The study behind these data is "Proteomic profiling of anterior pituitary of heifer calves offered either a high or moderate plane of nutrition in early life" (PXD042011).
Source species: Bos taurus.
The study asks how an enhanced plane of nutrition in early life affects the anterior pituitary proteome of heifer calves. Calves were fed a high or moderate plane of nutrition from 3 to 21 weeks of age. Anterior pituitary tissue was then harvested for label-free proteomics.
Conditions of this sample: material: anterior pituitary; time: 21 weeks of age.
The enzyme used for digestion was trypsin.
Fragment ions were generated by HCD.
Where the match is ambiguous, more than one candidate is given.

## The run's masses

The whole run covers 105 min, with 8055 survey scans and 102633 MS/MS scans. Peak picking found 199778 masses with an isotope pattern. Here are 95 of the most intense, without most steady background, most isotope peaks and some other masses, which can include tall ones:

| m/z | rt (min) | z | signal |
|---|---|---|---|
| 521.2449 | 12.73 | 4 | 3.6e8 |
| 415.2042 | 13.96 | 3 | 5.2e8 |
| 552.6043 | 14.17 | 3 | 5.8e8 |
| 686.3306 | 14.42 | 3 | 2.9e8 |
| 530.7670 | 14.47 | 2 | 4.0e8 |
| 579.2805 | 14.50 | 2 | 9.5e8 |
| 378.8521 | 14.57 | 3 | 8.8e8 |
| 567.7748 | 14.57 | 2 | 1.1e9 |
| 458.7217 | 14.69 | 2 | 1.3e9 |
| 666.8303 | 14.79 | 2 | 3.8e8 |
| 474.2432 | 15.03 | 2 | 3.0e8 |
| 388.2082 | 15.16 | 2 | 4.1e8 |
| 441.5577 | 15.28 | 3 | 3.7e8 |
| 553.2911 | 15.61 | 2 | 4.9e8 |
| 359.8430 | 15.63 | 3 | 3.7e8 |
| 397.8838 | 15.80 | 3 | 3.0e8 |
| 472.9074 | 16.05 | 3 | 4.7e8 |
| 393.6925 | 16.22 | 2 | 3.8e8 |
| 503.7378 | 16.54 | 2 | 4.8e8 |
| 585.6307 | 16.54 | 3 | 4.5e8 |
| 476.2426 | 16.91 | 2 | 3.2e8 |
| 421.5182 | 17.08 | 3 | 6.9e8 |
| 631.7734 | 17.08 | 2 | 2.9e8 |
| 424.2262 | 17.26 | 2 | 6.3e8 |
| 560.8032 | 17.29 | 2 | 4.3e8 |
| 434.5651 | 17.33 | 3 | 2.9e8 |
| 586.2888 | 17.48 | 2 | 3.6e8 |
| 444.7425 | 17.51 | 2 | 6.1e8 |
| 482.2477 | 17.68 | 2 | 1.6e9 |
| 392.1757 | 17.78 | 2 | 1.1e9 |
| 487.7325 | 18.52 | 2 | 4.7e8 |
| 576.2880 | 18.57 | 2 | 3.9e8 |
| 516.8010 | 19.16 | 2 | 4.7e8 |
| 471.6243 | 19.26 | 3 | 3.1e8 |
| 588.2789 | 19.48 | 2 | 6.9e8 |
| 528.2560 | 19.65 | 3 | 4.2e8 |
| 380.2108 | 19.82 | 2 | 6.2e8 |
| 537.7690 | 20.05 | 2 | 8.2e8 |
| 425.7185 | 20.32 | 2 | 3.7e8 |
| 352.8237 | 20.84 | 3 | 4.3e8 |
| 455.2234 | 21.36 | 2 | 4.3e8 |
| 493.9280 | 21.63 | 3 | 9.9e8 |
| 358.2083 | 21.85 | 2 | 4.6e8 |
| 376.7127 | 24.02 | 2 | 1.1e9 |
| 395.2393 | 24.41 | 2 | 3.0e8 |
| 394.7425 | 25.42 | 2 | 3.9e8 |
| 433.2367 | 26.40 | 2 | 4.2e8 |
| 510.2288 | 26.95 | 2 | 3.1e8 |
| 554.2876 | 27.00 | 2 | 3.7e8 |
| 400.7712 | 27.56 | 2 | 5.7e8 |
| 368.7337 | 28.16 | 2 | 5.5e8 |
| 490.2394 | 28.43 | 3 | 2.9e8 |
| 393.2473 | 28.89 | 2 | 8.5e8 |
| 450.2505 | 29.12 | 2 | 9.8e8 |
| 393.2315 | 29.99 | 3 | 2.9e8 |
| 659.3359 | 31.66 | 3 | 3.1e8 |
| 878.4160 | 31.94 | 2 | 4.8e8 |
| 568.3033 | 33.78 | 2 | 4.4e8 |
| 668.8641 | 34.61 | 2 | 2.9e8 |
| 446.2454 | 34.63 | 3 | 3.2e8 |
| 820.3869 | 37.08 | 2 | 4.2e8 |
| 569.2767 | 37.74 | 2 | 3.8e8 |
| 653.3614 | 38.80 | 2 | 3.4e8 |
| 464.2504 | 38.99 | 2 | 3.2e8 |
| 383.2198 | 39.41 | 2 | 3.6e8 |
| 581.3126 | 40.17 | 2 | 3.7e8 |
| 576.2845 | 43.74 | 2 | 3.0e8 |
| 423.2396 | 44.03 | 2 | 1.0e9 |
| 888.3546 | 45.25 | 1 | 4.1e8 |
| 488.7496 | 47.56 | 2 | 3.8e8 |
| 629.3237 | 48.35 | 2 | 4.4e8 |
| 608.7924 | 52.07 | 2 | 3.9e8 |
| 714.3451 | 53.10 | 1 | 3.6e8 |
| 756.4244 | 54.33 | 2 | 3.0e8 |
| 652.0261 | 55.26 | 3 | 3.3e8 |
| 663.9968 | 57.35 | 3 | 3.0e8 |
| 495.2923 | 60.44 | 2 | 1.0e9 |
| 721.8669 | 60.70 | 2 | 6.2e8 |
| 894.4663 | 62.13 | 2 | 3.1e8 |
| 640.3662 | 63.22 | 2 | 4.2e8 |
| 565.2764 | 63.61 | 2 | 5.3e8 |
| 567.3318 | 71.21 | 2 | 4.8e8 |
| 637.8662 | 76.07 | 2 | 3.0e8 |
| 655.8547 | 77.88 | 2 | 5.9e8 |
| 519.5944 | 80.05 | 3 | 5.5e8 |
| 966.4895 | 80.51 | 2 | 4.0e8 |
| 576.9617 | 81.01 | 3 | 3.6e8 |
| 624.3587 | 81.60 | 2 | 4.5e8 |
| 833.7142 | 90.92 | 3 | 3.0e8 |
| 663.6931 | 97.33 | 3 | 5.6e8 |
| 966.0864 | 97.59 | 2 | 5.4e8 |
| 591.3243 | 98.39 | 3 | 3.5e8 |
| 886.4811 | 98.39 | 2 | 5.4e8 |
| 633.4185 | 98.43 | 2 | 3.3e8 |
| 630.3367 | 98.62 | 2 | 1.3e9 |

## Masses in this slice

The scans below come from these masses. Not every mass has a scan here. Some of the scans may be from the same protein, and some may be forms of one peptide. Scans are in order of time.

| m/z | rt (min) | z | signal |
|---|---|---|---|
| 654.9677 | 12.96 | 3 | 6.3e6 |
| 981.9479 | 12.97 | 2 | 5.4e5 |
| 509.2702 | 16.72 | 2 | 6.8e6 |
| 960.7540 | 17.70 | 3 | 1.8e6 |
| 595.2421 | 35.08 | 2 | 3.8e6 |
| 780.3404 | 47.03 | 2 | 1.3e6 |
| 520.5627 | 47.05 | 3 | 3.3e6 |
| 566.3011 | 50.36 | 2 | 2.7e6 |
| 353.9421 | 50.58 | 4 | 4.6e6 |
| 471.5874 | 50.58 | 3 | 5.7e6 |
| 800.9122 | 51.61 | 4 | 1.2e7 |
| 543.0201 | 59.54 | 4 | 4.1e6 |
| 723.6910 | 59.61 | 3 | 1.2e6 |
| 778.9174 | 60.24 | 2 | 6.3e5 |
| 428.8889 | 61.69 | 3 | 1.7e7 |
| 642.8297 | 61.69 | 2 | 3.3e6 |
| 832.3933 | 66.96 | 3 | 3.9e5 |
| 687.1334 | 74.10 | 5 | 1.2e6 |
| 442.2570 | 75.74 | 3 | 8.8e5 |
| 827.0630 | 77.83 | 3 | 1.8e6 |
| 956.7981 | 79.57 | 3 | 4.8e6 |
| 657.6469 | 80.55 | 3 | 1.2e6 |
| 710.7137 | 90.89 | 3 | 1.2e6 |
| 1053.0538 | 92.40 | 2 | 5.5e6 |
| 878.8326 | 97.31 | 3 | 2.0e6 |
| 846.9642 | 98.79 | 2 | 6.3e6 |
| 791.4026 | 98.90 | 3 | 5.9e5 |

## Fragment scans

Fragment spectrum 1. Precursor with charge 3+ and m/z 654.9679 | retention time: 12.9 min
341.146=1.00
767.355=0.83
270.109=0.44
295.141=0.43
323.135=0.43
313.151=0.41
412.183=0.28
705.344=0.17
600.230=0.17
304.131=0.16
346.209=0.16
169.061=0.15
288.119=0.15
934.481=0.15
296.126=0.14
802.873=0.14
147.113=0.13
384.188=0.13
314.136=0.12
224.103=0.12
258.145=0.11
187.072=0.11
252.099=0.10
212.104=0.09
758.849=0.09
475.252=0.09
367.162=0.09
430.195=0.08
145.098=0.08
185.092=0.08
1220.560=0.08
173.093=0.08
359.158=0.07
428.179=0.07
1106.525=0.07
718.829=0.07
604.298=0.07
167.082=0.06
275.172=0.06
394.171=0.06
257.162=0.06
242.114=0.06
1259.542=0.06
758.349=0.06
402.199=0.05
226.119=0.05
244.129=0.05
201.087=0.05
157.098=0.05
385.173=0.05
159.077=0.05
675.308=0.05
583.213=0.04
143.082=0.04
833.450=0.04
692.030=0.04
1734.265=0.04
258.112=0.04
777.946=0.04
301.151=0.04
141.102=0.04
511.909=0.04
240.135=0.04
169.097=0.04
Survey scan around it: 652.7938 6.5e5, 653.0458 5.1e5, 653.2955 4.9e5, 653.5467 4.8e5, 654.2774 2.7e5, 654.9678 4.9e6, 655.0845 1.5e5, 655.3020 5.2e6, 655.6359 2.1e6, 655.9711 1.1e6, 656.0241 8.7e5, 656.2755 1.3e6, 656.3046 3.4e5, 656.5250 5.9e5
Sequences that fit:
  EGTAAPSENGDTKTEEAQK [very strong, 99%]
Source protein: High mobility group nucleosome-binding domain-containing protein 3 (HMGN3, Q3ZBV4)
Annotated peaks: 147.113 is y1, 275.172 is y2, 346.209 is y3, 475.252 is y4, 604.298 is y5, 705.344 is y6, 833.450 is y7, 934.481 is y8, 1106.525 is y10, 1220.560 is y11, 675.308 is y12++, 718.829 is y13++, 767.355 is y14++, 802.873 is y15++, 187.072 is b2, 288.119 is b3, 359.158 is b4, 430.195 is b5, 257.162 is y2-H2O, 258.145 is y2-NH3, 758.349 is y14-H2O++, 758.849 is y14-NH3++, 169.061 is b2-H2O, 270.109 is b3-H2O, 341.146 is b4-H2O, 412.183 is b5-H2O, 159.077 is a2, 402.199 is a5, 141.102 is internal AP-CO, 143.082 is internal AA, 145.098 is internal TA-CO, 157.098 is internal PS-CO, 167.082 is internal PS-H2O, 169.097 is internal AP, 173.093 is internal TA, 185.092 is internal PS, 201.087 is internal EA, 226.119 is internal TAA-H2O, 240.135 is internal AAP, 244.129 is internal TAA, 296.126 is internal PSE-H2O, 301.151 is internal GTAA, 314.136 is internal PSE, 385.173 is internal APSE, 428.179 is internal PSEN, 600.230 is internal PSENGD

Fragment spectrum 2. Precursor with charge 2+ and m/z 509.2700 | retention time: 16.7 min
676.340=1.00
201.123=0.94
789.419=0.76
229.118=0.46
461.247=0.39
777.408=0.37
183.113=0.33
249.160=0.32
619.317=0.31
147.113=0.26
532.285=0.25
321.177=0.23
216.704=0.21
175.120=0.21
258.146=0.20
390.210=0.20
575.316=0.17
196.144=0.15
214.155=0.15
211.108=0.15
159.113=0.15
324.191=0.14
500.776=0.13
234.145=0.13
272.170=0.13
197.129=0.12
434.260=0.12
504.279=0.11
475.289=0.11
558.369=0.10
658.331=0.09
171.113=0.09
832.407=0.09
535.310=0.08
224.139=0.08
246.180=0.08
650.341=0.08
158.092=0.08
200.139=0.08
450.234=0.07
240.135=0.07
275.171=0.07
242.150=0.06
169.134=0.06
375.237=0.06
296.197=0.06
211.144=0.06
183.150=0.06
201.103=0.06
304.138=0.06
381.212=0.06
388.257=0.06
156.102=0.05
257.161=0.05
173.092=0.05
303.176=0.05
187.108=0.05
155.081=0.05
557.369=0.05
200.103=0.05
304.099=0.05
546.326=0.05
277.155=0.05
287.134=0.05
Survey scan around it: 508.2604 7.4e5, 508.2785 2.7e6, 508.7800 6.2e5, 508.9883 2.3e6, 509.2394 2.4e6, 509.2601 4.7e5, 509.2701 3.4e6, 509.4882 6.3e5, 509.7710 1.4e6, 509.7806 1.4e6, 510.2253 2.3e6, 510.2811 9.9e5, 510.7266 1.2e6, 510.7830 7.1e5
Sequences that fit:
  EVLGSAASGAR [very strong, 99%]
Source protein: Calcium dependent secretion activator (CADPS, A0A3Q1M9W5)
Annotated peaks: 175.120 is y1, 303.176 is y3, 390.210 is y4, 461.247 is y5, 532.285 is y6, 619.317 is y7, 676.340 is y8, 789.419 is y9, 229.118 is b2, 158.092 is y1-NH3, 658.331 is y8-H2O, 211.108 is b2-H2O, 324.191 is b3-H2O, 381.212 is b4-H2O, 201.123 is a2, 171.113 is internal LG, 240.135 is internal LGS-H2O, 258.146 is internal LGS, 287.134 is internal GSAA

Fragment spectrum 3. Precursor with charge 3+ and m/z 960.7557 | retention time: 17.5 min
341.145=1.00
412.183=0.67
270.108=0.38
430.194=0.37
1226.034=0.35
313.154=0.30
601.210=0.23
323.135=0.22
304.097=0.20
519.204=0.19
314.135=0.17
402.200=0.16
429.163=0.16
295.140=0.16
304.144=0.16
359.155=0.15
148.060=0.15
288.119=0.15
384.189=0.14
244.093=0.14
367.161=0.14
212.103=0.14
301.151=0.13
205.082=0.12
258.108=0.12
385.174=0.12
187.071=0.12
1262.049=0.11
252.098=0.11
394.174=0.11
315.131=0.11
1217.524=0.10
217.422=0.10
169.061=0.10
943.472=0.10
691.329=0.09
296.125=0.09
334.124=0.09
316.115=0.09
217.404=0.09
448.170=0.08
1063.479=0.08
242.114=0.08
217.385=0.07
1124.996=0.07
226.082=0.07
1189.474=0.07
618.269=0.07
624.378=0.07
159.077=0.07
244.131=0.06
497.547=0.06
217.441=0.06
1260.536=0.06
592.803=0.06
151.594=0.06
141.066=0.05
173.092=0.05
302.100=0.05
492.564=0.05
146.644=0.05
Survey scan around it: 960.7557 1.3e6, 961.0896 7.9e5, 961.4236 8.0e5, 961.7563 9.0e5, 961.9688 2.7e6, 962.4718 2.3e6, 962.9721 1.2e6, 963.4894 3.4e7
Relative to scan 1, the neutral mass is about 917.36 Da heavier. Shared peaks include scan 1's b2, b3, b4 and b5. Shifted by that mass, divided by the ion's charge: that scan's y14++ to 1226.034 (y23++ here).
Sequences that fit:
  EGTAAPSEN(deam)GDTKTEEAQKTESVANEGE [strong, 85%]
  something else [very weak, 15%]
Source protein: High mobility group nucleosome-binding domain-containing protein 3 (HMGN3, Q3ZBV4)
Annotated peaks: 148.060 is y1, 205.082 is y2, 334.124 is y3, 448.170 is y4, 519.204 is y5, 618.269 is y6, 1063.479 is y10, 1226.034 is y23++, 187.071 is b2, 288.119 is b3, 359.155 is b4, 430.194 is b5, 316.115 is y3-H2O, 1124.996 is y21-H2O++, 1217.524 is y23-NH3++, 169.061 is b2-H2O, 270.108 is b3-H2O, 341.145 is b4-H2O, 412.183 is b5-H2O, 159.077 is a2, 402.200 is a5, 173.092 is internal TA, 226.082 is internal NE-H2O, 244.093 is internal NE, 244.131 is internal TAA, 296.125 is internal PSE-H2O, 301.151 is internal GTAA, 302.100 is internal EN(deam)G, 314.135 is internal PSE, 315.131 is internal ANE, 385.174 is internal APSE, 429.163 is internal PSEN(deam), 601.210 is internal PSEN(deam)GD

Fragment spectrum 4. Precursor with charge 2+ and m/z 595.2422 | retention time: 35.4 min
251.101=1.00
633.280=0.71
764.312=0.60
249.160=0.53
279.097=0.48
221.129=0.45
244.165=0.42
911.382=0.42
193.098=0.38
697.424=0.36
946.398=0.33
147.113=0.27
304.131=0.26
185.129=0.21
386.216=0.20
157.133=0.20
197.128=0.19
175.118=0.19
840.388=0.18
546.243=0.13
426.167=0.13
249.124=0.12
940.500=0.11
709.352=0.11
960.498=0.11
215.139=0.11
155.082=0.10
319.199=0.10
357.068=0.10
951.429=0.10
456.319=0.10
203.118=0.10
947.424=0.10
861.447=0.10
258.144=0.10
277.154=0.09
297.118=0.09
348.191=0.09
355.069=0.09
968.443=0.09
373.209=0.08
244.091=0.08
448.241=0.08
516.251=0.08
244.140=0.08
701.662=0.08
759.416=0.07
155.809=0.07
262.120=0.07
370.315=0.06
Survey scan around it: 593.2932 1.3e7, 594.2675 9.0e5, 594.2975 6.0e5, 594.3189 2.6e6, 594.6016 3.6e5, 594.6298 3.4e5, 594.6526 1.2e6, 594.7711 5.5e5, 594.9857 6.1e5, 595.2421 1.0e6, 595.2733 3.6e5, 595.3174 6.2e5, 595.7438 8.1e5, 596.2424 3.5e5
Sequences that fit:
  DYFMSC(cam)PNR [very strong, 99%]
Source protein: Hemopexin (HPX, Q3SZV7)
Annotated peaks: 175.118 is y1, 386.216 is y3, 546.243 is y4, 633.280 is y5, 764.312 is y6, 911.382 is y7, 279.097 is b2, 426.167 is b3, 251.101 is a2

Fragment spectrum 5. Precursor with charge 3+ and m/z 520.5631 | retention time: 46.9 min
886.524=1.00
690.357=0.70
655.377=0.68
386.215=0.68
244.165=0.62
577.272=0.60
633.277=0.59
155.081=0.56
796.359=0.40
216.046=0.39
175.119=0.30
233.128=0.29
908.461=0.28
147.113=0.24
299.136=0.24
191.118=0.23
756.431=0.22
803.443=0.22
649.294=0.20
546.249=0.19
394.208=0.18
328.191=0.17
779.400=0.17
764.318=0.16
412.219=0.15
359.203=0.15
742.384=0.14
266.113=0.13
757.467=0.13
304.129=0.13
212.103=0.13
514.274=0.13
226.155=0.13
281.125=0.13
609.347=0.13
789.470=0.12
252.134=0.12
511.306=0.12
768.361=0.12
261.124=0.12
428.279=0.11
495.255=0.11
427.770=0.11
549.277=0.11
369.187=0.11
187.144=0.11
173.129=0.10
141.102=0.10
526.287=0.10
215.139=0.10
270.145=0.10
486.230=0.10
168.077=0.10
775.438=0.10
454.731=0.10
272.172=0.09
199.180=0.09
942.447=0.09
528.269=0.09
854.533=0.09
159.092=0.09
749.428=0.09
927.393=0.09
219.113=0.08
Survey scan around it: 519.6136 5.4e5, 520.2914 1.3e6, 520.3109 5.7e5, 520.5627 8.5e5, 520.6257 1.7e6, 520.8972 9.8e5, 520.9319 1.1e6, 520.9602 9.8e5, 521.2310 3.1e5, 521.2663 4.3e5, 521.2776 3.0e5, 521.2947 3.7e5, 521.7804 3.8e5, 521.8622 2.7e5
Relative to scan 4, the neutral mass is about 370.20 Da heavier. The peaks in common include scan 4's y1, y3, y4, y5 and y6. Moved by the same mass: that scan's b2 to 649.294 (b5 here), b3 to 796.359 (b6 here).
Sequences that fit:
  DVRDYFMSC(cam)PNR [very strong, 99%]
Source protein: Hemopexin (HPX, Q3SZV7)
Annotated peaks: 175.119 is y1, 386.215 is y3, 546.249 is y4, 633.277 is y5, 764.318 is y6, 486.230 is b4, 649.294 is b5, 796.359 is b6, 369.187 is y3-NH3

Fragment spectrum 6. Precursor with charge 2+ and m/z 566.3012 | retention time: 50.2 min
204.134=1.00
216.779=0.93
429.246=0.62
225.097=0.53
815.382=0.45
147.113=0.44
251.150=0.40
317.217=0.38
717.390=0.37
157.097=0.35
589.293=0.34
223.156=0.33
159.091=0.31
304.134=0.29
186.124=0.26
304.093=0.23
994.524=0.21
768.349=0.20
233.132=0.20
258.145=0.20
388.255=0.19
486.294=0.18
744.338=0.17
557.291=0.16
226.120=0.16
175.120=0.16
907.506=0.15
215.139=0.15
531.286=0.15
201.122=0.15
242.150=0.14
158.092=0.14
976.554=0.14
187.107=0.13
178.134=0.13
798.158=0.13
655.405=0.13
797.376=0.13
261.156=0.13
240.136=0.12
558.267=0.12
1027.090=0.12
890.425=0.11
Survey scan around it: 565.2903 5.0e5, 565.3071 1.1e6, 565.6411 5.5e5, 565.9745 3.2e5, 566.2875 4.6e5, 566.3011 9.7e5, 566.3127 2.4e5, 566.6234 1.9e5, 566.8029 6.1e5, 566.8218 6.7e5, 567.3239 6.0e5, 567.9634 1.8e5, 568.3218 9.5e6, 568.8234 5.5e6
Sequences that fit:
  HSGYLWAIGK [very strong, 99%]
Source protein: Calcium dependent secretion activator (CADPS, A0A3Q1M9W5)
Annotated peaks: 147.113 is y1, 204.134 is y2, 317.217 is y3, 388.255 is y4, 907.506 is y8, 994.524 is y9, 225.097 is b2, 558.267 is b5, 744.338 is b6, 815.382 is b7, 186.124 is y2-H2O, 187.107 is y2-NH3, 797.376 is b7-H2O, 557.291 is prec-H2O++, 242.150 is internal AIG, 159.091 is imm. W

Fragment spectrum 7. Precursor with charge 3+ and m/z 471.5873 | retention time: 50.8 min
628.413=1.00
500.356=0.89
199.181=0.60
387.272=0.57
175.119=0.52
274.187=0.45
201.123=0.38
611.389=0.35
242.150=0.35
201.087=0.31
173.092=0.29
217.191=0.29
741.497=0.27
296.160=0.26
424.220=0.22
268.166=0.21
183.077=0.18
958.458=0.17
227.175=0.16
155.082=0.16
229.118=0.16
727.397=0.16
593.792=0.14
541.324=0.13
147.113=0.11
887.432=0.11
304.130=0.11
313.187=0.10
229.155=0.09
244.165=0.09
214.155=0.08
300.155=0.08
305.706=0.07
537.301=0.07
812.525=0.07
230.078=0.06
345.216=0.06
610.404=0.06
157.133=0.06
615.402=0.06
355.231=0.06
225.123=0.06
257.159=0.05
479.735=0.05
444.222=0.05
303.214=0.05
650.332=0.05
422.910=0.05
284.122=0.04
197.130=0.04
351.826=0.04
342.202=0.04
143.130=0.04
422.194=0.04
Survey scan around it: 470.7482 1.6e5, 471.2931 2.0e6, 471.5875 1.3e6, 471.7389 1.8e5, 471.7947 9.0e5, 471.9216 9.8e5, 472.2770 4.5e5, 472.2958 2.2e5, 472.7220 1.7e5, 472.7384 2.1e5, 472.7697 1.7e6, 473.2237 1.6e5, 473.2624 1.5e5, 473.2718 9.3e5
Sequences that fit:
  LLDIAC(cam)WTHRK [very strong, 99%]
Source protein: Cathepsin D (CTSD, P80209)
Annotated peaks: 147.113 is y1, 303.214 is y2, 541.324 is y4, 727.397 is y5, 887.432 is y6, 444.222 is y6++, 958.458 is y7, 479.735 is y7++, 593.792 is y9++, 650.332 is y10++, 227.175 is b2, 342.202 is b3, 199.181 is a2
Probably mixed in: EAIQLIVR, 2+, precursor 471.29. Ions: 175.119 is y1, 201.087 is b2, 274.187 is y2, 387.272 is y3, 500.356 is y4, 628.413 is y5, 741.497 is y6

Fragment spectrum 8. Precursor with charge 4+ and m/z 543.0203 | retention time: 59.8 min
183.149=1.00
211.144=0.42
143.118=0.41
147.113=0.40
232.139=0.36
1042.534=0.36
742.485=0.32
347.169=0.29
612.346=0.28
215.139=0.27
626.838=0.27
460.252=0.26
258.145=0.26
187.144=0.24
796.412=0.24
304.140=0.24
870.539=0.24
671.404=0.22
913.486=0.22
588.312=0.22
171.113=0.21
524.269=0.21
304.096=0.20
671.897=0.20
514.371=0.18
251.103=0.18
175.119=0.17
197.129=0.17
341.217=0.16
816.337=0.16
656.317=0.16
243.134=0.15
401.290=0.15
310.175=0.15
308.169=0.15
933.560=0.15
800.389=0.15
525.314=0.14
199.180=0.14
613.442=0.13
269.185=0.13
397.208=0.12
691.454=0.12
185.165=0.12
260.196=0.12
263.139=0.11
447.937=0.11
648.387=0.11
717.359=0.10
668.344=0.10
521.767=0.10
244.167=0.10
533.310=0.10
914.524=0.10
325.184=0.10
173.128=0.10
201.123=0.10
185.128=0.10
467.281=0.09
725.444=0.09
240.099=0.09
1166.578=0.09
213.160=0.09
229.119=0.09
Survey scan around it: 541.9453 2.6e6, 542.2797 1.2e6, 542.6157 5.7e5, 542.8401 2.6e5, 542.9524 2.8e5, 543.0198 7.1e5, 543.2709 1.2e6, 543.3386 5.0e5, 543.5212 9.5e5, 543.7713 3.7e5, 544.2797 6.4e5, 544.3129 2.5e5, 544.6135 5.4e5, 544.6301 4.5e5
Sequences that fit:
  VAHSFNC(cam)TPIEGMLSHQLK [very strong, 99%]
Source protein: Proliferation-associated protein 2G4 (PA2G4, Q3ZBH5)
Annotated peaks: 147.113 is y1, 260.196 is y2, 525.314 is y4, 612.346 is y5, 913.486 is y8, 1042.534 is y9, 521.767 is y9++, 626.838 is y11++, 171.113 is b2, 308.169 is b3, 656.317 is b6, 816.337 is b7, 143.118 is a2, 397.208 is internal PIEG

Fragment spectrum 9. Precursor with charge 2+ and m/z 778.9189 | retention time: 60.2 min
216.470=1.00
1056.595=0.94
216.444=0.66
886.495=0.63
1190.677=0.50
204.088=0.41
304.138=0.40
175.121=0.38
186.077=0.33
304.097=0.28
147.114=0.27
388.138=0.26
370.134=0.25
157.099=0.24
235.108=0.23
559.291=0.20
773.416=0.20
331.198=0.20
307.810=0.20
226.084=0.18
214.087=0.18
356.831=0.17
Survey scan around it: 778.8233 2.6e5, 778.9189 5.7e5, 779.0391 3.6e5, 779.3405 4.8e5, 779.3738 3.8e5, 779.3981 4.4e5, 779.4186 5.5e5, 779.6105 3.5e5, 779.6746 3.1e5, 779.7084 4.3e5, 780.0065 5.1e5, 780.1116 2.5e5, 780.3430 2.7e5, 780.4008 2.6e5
Sequences that fit:
  ENSGIGILTLNNPSK [strong, 90%]
Source protein: Ethylmalonyl-CoA decarboxylase (ECHDC1, Q2HJD5)
Annotated peaks: 147.114 is y1, 331.198 is y3, 559.291 is y5, 773.416 is y7, 886.495 is y8, 1056.595 is y10, 226.084 is b2-H2O, 370.134 is b4-H2O

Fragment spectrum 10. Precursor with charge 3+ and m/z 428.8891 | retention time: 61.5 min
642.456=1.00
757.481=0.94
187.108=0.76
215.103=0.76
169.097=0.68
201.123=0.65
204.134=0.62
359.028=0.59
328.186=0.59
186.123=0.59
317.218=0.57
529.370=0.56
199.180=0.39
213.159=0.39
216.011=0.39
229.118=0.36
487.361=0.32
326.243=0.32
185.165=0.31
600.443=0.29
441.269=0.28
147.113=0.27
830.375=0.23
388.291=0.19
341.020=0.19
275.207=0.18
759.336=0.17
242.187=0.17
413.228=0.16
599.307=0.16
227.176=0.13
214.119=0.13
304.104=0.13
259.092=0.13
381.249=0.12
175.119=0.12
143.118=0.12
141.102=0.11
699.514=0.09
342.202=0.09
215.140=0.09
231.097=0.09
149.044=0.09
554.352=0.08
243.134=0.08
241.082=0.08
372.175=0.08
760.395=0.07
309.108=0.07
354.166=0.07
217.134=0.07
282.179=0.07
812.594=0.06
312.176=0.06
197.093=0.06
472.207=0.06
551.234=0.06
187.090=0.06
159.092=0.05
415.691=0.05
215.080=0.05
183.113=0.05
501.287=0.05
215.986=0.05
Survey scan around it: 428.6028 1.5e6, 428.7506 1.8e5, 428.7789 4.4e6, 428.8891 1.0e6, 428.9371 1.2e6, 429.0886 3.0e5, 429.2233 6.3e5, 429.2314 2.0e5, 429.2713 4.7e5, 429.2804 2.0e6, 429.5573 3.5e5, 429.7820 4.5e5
Against scan 7, this peptide measures about 128.09 Da lighter. Recurring here: scan 7's b2 and b3. Moved by the same mass: scan 7's y2 to 175.119 (y1 here), y4 to 413.228 (y3 here), y5 to 599.307 (y4 here), y6 to 759.336 (y5 here), y7 to 830.375 (y6 here).
Sequences that fit:
  LLDIAC(cam)WTHR [strong, 90%]
Source protein: Cathepsin D (CTSD, P80209)
Annotated peaks: 175.119 is y1, 312.176 is y2, 413.228 is y3, 599.307 is y4, 759.336 is y5, 830.375 is y6, 415.691 is y6++, 227.176 is b2, 342.202 is b3, 199.180 is a2, 159.092 is imm. W

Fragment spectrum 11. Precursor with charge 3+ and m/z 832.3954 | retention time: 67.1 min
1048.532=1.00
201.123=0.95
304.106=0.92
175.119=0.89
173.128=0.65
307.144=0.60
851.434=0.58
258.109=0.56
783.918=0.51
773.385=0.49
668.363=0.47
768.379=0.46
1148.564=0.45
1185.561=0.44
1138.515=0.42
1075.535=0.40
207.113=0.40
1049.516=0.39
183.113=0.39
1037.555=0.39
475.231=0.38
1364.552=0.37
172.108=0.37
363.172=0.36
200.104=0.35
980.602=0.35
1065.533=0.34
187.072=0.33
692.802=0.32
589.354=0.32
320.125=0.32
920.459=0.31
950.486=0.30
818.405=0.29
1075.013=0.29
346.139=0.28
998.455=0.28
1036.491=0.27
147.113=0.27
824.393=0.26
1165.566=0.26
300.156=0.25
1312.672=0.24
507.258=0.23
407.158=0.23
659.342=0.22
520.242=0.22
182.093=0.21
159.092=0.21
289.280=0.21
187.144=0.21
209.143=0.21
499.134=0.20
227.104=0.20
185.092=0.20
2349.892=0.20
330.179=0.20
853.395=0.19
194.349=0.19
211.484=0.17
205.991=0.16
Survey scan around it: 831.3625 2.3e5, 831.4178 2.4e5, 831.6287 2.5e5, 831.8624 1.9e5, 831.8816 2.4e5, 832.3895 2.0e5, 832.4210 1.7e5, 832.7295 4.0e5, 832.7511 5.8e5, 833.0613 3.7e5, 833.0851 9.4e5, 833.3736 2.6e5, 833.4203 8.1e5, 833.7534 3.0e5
Sequences that fit:
  QAYWQIHM(ox)DQLDVGSSLTVC(cam)K [strong, 90%]
Source protein: Cathepsin D (CTSD, P80209)
Annotated peaks: 147.113 is y1, 307.144 is y2, 507.258 is y4, 851.434 is y8, 950.486 is y9, 1065.533 is y10, 853.395 is y15++, 200.104 is b2, 363.172 is b3, 182.093 is b2-H2O, 346.139 is b3-NH3, 1036.491 is b18-H2O++, 172.108 is a2, 159.092 is imm. W

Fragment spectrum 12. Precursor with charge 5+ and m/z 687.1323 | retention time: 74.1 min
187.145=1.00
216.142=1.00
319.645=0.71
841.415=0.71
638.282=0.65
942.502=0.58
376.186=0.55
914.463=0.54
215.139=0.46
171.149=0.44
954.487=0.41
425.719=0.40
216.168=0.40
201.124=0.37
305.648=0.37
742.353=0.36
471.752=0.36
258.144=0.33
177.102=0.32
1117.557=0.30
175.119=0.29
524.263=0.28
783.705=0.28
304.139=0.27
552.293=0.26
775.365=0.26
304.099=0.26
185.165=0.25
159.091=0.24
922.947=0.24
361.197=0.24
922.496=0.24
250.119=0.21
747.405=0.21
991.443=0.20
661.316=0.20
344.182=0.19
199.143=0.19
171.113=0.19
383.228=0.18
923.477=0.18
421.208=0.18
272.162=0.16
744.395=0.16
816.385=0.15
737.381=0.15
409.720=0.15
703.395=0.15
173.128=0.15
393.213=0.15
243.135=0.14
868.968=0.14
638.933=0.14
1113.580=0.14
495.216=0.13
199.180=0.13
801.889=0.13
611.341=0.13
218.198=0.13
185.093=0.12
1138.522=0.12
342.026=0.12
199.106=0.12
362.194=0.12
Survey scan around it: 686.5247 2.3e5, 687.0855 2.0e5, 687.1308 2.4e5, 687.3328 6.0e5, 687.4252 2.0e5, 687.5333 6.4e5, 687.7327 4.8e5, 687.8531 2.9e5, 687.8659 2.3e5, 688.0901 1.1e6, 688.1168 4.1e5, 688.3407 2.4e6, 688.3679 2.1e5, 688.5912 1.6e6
Sequences that fit:
  RC(cam)SPHLVLSALLSDNHSATYAFSENHYWR [strong, 90%]
Source protein: Hemopexin (HPX, Q3SZV7)
Annotated peaks: 175.119 is y1, 361.197 is y2, 524.263 is y3, 661.316 is y4, 775.365 is y5, 991.443 is y7, 1138.522 is y8, 638.282 is b5, 319.645 is b5++, 376.186 is b6++, 425.719 is b7++, 552.293 is b10-H2O++, 272.162 is internal LSA, 159.091 is imm. W

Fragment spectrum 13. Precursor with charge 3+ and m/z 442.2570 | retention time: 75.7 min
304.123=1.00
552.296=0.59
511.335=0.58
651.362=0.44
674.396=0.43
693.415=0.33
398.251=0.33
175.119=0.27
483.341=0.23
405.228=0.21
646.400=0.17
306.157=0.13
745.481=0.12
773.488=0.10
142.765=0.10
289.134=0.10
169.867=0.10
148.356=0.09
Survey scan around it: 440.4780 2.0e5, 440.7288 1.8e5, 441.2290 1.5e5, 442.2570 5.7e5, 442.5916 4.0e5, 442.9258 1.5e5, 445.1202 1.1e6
Sequences that fit:
  RLQLYVFVMR [very strong, 99%]
Source protein: Calcium dependent secretion activator (CADPS, A0A3Q1M9W5)
Annotated peaks: 175.119 is y1, 306.157 is y2, 405.228 is y3, 552.296 is y4, 651.362 is y5, 398.251 is b3, 511.335 is b4, 674.396 is b5, 289.134 is y2-NH3, 483.341 is a4, 646.400 is a5

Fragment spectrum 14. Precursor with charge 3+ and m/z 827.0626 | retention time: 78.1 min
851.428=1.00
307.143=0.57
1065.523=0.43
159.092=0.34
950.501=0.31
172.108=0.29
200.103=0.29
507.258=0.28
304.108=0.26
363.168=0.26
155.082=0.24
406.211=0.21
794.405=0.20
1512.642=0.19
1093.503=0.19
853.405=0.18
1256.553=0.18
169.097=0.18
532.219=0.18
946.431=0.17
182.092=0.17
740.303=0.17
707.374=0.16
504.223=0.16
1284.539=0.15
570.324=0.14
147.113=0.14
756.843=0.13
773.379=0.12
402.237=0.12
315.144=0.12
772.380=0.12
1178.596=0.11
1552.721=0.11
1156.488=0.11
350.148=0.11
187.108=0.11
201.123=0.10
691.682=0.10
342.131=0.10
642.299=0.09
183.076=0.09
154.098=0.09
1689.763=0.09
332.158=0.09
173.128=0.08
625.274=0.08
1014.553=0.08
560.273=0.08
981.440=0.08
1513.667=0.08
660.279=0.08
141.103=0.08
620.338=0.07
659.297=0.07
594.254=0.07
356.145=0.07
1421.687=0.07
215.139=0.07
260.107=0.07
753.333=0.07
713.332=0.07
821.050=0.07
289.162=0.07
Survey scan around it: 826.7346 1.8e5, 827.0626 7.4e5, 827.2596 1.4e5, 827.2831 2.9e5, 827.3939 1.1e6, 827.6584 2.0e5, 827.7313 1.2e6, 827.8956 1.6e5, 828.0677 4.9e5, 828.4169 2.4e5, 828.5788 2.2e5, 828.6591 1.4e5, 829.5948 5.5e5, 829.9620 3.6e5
Relative to scan 11, the neutral mass is about 16.00 Da lighter. Recurring here: that scan's b2, b3, y1, y2, y4, y8, y9 and y10.
Sequences that fit:
  QAYWQIHMDQLDVGSSLTVC(cam)K [very strong, 99%]
Source protein: Cathepsin D (CTSD, P80209)
Annotated peaks: 147.113 is y1, 307.143 is y2, 406.211 is y3, 507.258 is y4, 620.338 is y5, 707.374 is y6, 794.405 is y7, 851.428 is y8, 950.501 is y9, 1065.523 is y10, 1178.596 is y11, 1421.687 is y13, 1552.721 is y14, 1689.763 is y15, 200.103 is b2, 363.168 is b3, 182.092 is b2-H2O, 183.076 is b2-NH3, 532.219 is b4-NH3, 659.297 is b5-H2O, 660.279 is b5-NH3, 772.380 is b6-H2O, 1156.488 is b9-NH3, 1284.539 is b10-NH3, 1512.642 is b12-NH3, 756.843 is b12-NH3++, 172.108 is a2, 821.050 is prec-H2O+++, 173.128 is internal SL-CO, 201.123 is internal SL, 215.139 is internal LT, 260.107 is internal VC(cam), 315.144 is internal WQ, 350.148 is internal YW, 159.092 is imm. W

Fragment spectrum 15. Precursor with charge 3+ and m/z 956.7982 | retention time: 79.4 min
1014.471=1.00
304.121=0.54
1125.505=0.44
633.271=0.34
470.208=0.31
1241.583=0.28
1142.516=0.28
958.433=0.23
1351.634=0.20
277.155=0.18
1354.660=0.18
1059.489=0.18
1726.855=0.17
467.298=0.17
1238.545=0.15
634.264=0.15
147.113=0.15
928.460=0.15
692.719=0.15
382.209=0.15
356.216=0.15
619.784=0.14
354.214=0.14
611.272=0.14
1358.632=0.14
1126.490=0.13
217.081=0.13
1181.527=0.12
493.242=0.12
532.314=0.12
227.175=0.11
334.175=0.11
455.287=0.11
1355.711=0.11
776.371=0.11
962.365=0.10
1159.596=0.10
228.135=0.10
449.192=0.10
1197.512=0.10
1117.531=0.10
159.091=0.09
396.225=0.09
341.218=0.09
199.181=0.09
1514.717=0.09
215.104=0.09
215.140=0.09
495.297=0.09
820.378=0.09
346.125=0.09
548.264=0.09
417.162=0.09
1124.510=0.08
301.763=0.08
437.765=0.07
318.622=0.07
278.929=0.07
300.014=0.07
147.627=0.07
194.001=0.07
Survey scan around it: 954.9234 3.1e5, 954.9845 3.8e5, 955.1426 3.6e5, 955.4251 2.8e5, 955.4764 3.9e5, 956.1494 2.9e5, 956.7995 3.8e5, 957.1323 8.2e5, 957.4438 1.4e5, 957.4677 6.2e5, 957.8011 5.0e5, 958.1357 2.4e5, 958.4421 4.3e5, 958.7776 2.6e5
Sequences that fit:
  SLGPHSC(cam)SANGLGLYLVQGPNLYC(cam)YK [strong, 90%]
Source protein: Hemopexin (HPX, Q3SZV7)
Annotated peaks: 147.113 is y1, 470.208 is y3, 633.271 is y4, 1014.471 is y8, 1142.516 is y9, 1241.583 is y10, 1354.660 is y11, 449.192 is b9++, 1181.527 is b12, 1238.545 is b13, 619.784 is b13++, 1351.634 is b14, 1514.717 is b15, 1726.855 is b17, 1125.505 is y9-NH3, 611.272 is b13-NH3++, 228.135 is internal VQ, 277.155 is internal LY, 334.175 is internal GLY, 341.218 is internal LVQ, 382.209 is internal VQGP
Probably mixed in: IIEVVDAIMTTAQSHQR, 2+, precursor 956.50. Ions: 227.175 is b2, 356.216 is b3, 455.287 is b4, 928.460 is y8, 1059.489 is y9

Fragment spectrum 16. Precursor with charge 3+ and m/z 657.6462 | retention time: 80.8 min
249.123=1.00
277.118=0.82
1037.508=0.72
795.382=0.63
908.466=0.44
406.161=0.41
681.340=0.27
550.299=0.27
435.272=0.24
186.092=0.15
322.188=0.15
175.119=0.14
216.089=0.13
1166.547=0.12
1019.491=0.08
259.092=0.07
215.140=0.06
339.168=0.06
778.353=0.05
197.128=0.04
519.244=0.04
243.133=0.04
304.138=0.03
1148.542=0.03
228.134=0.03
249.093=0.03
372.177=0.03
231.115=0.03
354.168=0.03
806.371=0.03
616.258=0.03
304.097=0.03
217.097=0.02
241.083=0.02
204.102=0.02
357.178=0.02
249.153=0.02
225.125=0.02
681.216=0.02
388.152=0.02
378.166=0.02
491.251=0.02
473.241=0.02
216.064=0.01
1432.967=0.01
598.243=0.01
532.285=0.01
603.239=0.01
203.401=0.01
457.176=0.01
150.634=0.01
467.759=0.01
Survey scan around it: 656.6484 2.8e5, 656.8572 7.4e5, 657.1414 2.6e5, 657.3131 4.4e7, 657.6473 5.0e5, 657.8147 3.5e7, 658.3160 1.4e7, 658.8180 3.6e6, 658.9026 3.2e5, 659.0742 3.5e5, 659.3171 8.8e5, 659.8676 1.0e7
Sequences that fit: unassigned
A peptide near this m/z would explain some peaks: FEELNMDLFR, 2+, precursor 657.31. Ions: 175.119 is y1, 277.118 is b2, 322.188 is y2, 406.161 is b3, 435.272 is y3, 519.244 is b4, 550.299 is y4, 681.340 is y5, 795.382 is y6, 908.466 is y7, 1037.508 is y8, 1166.547 is y9

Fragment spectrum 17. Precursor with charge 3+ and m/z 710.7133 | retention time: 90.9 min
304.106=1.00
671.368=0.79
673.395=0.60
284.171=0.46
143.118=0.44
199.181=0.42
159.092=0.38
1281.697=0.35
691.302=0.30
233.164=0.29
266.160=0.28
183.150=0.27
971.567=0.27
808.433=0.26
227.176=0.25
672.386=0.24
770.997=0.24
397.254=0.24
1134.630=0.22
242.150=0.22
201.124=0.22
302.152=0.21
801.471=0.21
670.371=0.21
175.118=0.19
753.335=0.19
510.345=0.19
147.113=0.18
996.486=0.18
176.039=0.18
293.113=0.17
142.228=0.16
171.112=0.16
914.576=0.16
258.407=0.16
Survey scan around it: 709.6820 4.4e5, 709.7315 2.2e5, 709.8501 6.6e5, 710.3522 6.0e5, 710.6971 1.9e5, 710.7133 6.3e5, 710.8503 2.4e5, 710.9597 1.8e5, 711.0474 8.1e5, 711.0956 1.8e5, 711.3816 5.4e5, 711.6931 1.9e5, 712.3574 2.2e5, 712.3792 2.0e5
Sequences that fit:
  VKYEETVFYGLQYILHK [very strong, 99%]
Source protein: Nicotinamide phosphoribosyltransferase (NAMPT, F1MJ80)
Annotated peaks: 147.113 is y1, 284.171 is y2, 397.254 is y3, 510.345 is y4, 673.395 is y5, 801.471 is y6, 971.567 is y8, 1134.630 is y9, 1281.697 is y10, 996.486 is b8, 266.160 is y2-H2O

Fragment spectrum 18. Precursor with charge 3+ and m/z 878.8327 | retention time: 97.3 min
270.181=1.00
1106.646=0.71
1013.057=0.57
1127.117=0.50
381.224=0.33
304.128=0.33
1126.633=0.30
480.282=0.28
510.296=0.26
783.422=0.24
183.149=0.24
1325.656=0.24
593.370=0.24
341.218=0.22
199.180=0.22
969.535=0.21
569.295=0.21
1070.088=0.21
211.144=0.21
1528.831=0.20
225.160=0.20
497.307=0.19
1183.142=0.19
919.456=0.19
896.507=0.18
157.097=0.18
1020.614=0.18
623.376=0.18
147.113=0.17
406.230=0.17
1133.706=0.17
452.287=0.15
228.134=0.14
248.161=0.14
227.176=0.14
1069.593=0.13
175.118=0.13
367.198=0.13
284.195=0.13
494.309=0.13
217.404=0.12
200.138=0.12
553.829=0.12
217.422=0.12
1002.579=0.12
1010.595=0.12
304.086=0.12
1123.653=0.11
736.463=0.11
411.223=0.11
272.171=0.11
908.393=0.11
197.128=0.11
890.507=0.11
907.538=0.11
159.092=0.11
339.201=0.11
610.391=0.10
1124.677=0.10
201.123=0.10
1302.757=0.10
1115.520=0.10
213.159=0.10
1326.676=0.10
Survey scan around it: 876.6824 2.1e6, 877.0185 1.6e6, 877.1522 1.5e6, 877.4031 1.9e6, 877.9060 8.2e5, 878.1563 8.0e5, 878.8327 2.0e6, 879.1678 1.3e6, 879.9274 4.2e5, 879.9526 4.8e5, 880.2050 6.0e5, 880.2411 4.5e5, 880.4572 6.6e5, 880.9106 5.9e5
Sequences that fit:
  GVILNISSATGRYPVPLLTIYSATK [very strong, 99%]
Source protein: Very-long-chain 3-oxoacyl-CoA reductase (HSD17B12, F6RBM0)
Annotated peaks: 147.113 is y1, 248.161 is y2, 406.230 is y4, 569.295 is y5, 783.422 is y7, 896.507 is y8, 1106.646 is y10, 553.829 is y10++, 1302.757 is y12, 890.507 is y16++, 969.535 is y18++, 1013.057 is y19++, 1069.593 is y20++, 1126.633 is y21++, 1183.142 is y22++, 157.097 is b2, 270.181 is b3, 497.307 is b5, 610.391 is b6, 1528.831 is b15, 480.282 is b5-NH3, 593.370 is b6-NH3, 183.149 is internal PL-CO, 197.128 is internal PV, 199.180 is internal IL-CO, 200.138 is internal LN-CO, 201.123 is internal IS, 211.144 is internal PL, 213.159 is internal VI, 227.176 is internal IL, 228.134 is internal LN, 341.218 is internal ILN, 1070.088 is y20++ isotope

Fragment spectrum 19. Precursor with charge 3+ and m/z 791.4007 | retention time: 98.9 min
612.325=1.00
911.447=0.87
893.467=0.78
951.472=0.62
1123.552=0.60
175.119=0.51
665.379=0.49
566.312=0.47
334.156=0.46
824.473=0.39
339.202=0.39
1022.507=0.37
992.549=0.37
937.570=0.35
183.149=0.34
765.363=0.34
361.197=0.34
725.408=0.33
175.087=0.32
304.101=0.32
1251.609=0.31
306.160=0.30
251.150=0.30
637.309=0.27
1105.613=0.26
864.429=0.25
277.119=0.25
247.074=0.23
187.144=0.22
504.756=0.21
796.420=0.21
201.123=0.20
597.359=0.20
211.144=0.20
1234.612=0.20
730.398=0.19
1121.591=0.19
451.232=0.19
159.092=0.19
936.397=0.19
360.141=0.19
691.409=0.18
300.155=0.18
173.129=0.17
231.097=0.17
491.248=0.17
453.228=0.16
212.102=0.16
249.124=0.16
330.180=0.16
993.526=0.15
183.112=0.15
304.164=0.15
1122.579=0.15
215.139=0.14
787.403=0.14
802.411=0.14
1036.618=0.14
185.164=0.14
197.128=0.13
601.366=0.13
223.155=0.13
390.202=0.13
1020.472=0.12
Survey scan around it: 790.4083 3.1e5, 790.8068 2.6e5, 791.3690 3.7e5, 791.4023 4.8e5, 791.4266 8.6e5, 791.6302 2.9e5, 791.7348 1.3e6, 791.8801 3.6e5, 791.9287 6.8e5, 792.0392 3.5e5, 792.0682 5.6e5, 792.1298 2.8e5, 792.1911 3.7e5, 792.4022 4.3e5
Sequences that fit:
  HLMALVMDPLQTASVQWFER [very strong, 99%]
Source protein: Adenylosuccinate lyase (ADSL, A3KN12)
Annotated peaks: 175.119 is y1, 304.164 is y2, 451.232 is y3, 637.309 is y4, 765.363 is y5, 864.429 is y6, 951.472 is y7, 1022.507 is y8, 1123.552 is y9, 1251.609 is y10, 251.150 is b2, 453.228 is b4, 566.312 is b5, 665.379 is b6, 796.420 is b7, 911.447 is b8, 504.756 is b9++, 1121.591 is b10, 223.155 is a2, 339.202 is internal PLQ, 159.092 is imm. W

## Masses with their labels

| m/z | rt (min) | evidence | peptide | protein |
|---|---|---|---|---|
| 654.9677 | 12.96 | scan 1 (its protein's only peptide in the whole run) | EGTAAPSENGDTKTEEAQK | HMGN3 (rests on one peptide) |
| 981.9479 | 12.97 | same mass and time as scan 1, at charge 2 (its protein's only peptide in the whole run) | EGTAAPSENGDTKTEEAQK | HMGN3 (rests on one peptide) |
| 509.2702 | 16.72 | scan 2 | EVLGSAASGAR | CADPS |
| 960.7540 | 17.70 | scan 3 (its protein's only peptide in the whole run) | EGTAAPSEN(deam)GDTKTEEAQKTESVANEGE | HMGN3 (rests on one peptide) |
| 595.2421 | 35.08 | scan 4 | DYFMSC(cam)PNR | HPX |
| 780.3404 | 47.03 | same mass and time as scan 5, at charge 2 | DVRDYFMSC(cam)PNR | HPX |
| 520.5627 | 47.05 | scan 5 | DVRDYFMSC(cam)PNR | HPX |
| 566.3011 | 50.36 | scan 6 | HSGYLWAIGK | CADPS |
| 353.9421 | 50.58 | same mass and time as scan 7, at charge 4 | LLDIAC(cam)WTHRK | CTSD |
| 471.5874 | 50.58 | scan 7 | LLDIAC(cam)WTHRK | CTSD |
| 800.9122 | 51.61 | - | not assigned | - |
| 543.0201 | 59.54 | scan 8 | VAHSFNC(cam)TPIEGMLSHQLK | PA2G4 |
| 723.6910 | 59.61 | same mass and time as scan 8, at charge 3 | VAHSFNC(cam)TPIEGMLSHQLK | PA2G4 |
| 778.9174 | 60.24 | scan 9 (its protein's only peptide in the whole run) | ENSGIGILTLNNPSK | ECHDC1 (rests on one peptide) |
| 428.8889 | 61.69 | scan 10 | LLDIAC(cam)WTHR | CTSD |
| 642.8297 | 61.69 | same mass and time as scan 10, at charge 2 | LLDIAC(cam)WTHR | CTSD |
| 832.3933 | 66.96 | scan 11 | QAYWQIHM(ox)DQLDVGSSLTVC(cam)K | CTSD |
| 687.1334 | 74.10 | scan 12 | RC(cam)SPHLVLSALLSDNHSATYAFSENHYWR | HPX |
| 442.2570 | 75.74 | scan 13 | RLQLYVFVMR | CADPS |
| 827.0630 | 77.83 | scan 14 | QAYWQIHMDQLDVGSSLTVC(cam)K | CTSD |
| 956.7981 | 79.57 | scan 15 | SLGPHSC(cam)SANGLGLYLVQGPNLYC(cam)YK | HPX |
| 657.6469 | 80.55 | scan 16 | not assigned | - |
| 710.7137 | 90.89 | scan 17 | VKYEETVFYGLQYILHK | NAMPT |
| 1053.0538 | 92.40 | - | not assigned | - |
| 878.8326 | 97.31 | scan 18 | GVILNISSATGRYPVPLLTIYSATK | HSD17B12 |
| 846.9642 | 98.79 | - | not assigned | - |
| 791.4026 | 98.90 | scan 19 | HLMALVMDPLQTASVQWFER | ADSL |

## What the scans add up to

- Scans 1 and 3: 2 peptides of High mobility group nucleosome-binding domain-containing protein 3 (HMGN3, Q3ZBV4). These scans cover residues 73-100 of its 100 residues.
- Scans 2, 6 and 13: 3 peptides of Calcium dependent secretion activator (CADPS, A0A3Q1M9W5). These scans cover residues 22-32, 119-128 and 525-534 of its 1368 residues.
- Scans 4, 5, 12 and 15: 4 peptides of Hemopexin (HPX, Q3SZV7). These scans cover residues 224-235, 249-277 and 405-430 of its 459 residues.
- Scans 7, 10, 11 and 14: 3 peptides of Cathepsin D (CTSD, P80209). These scans cover residues 92-102 and 245-265 of its 390 residues.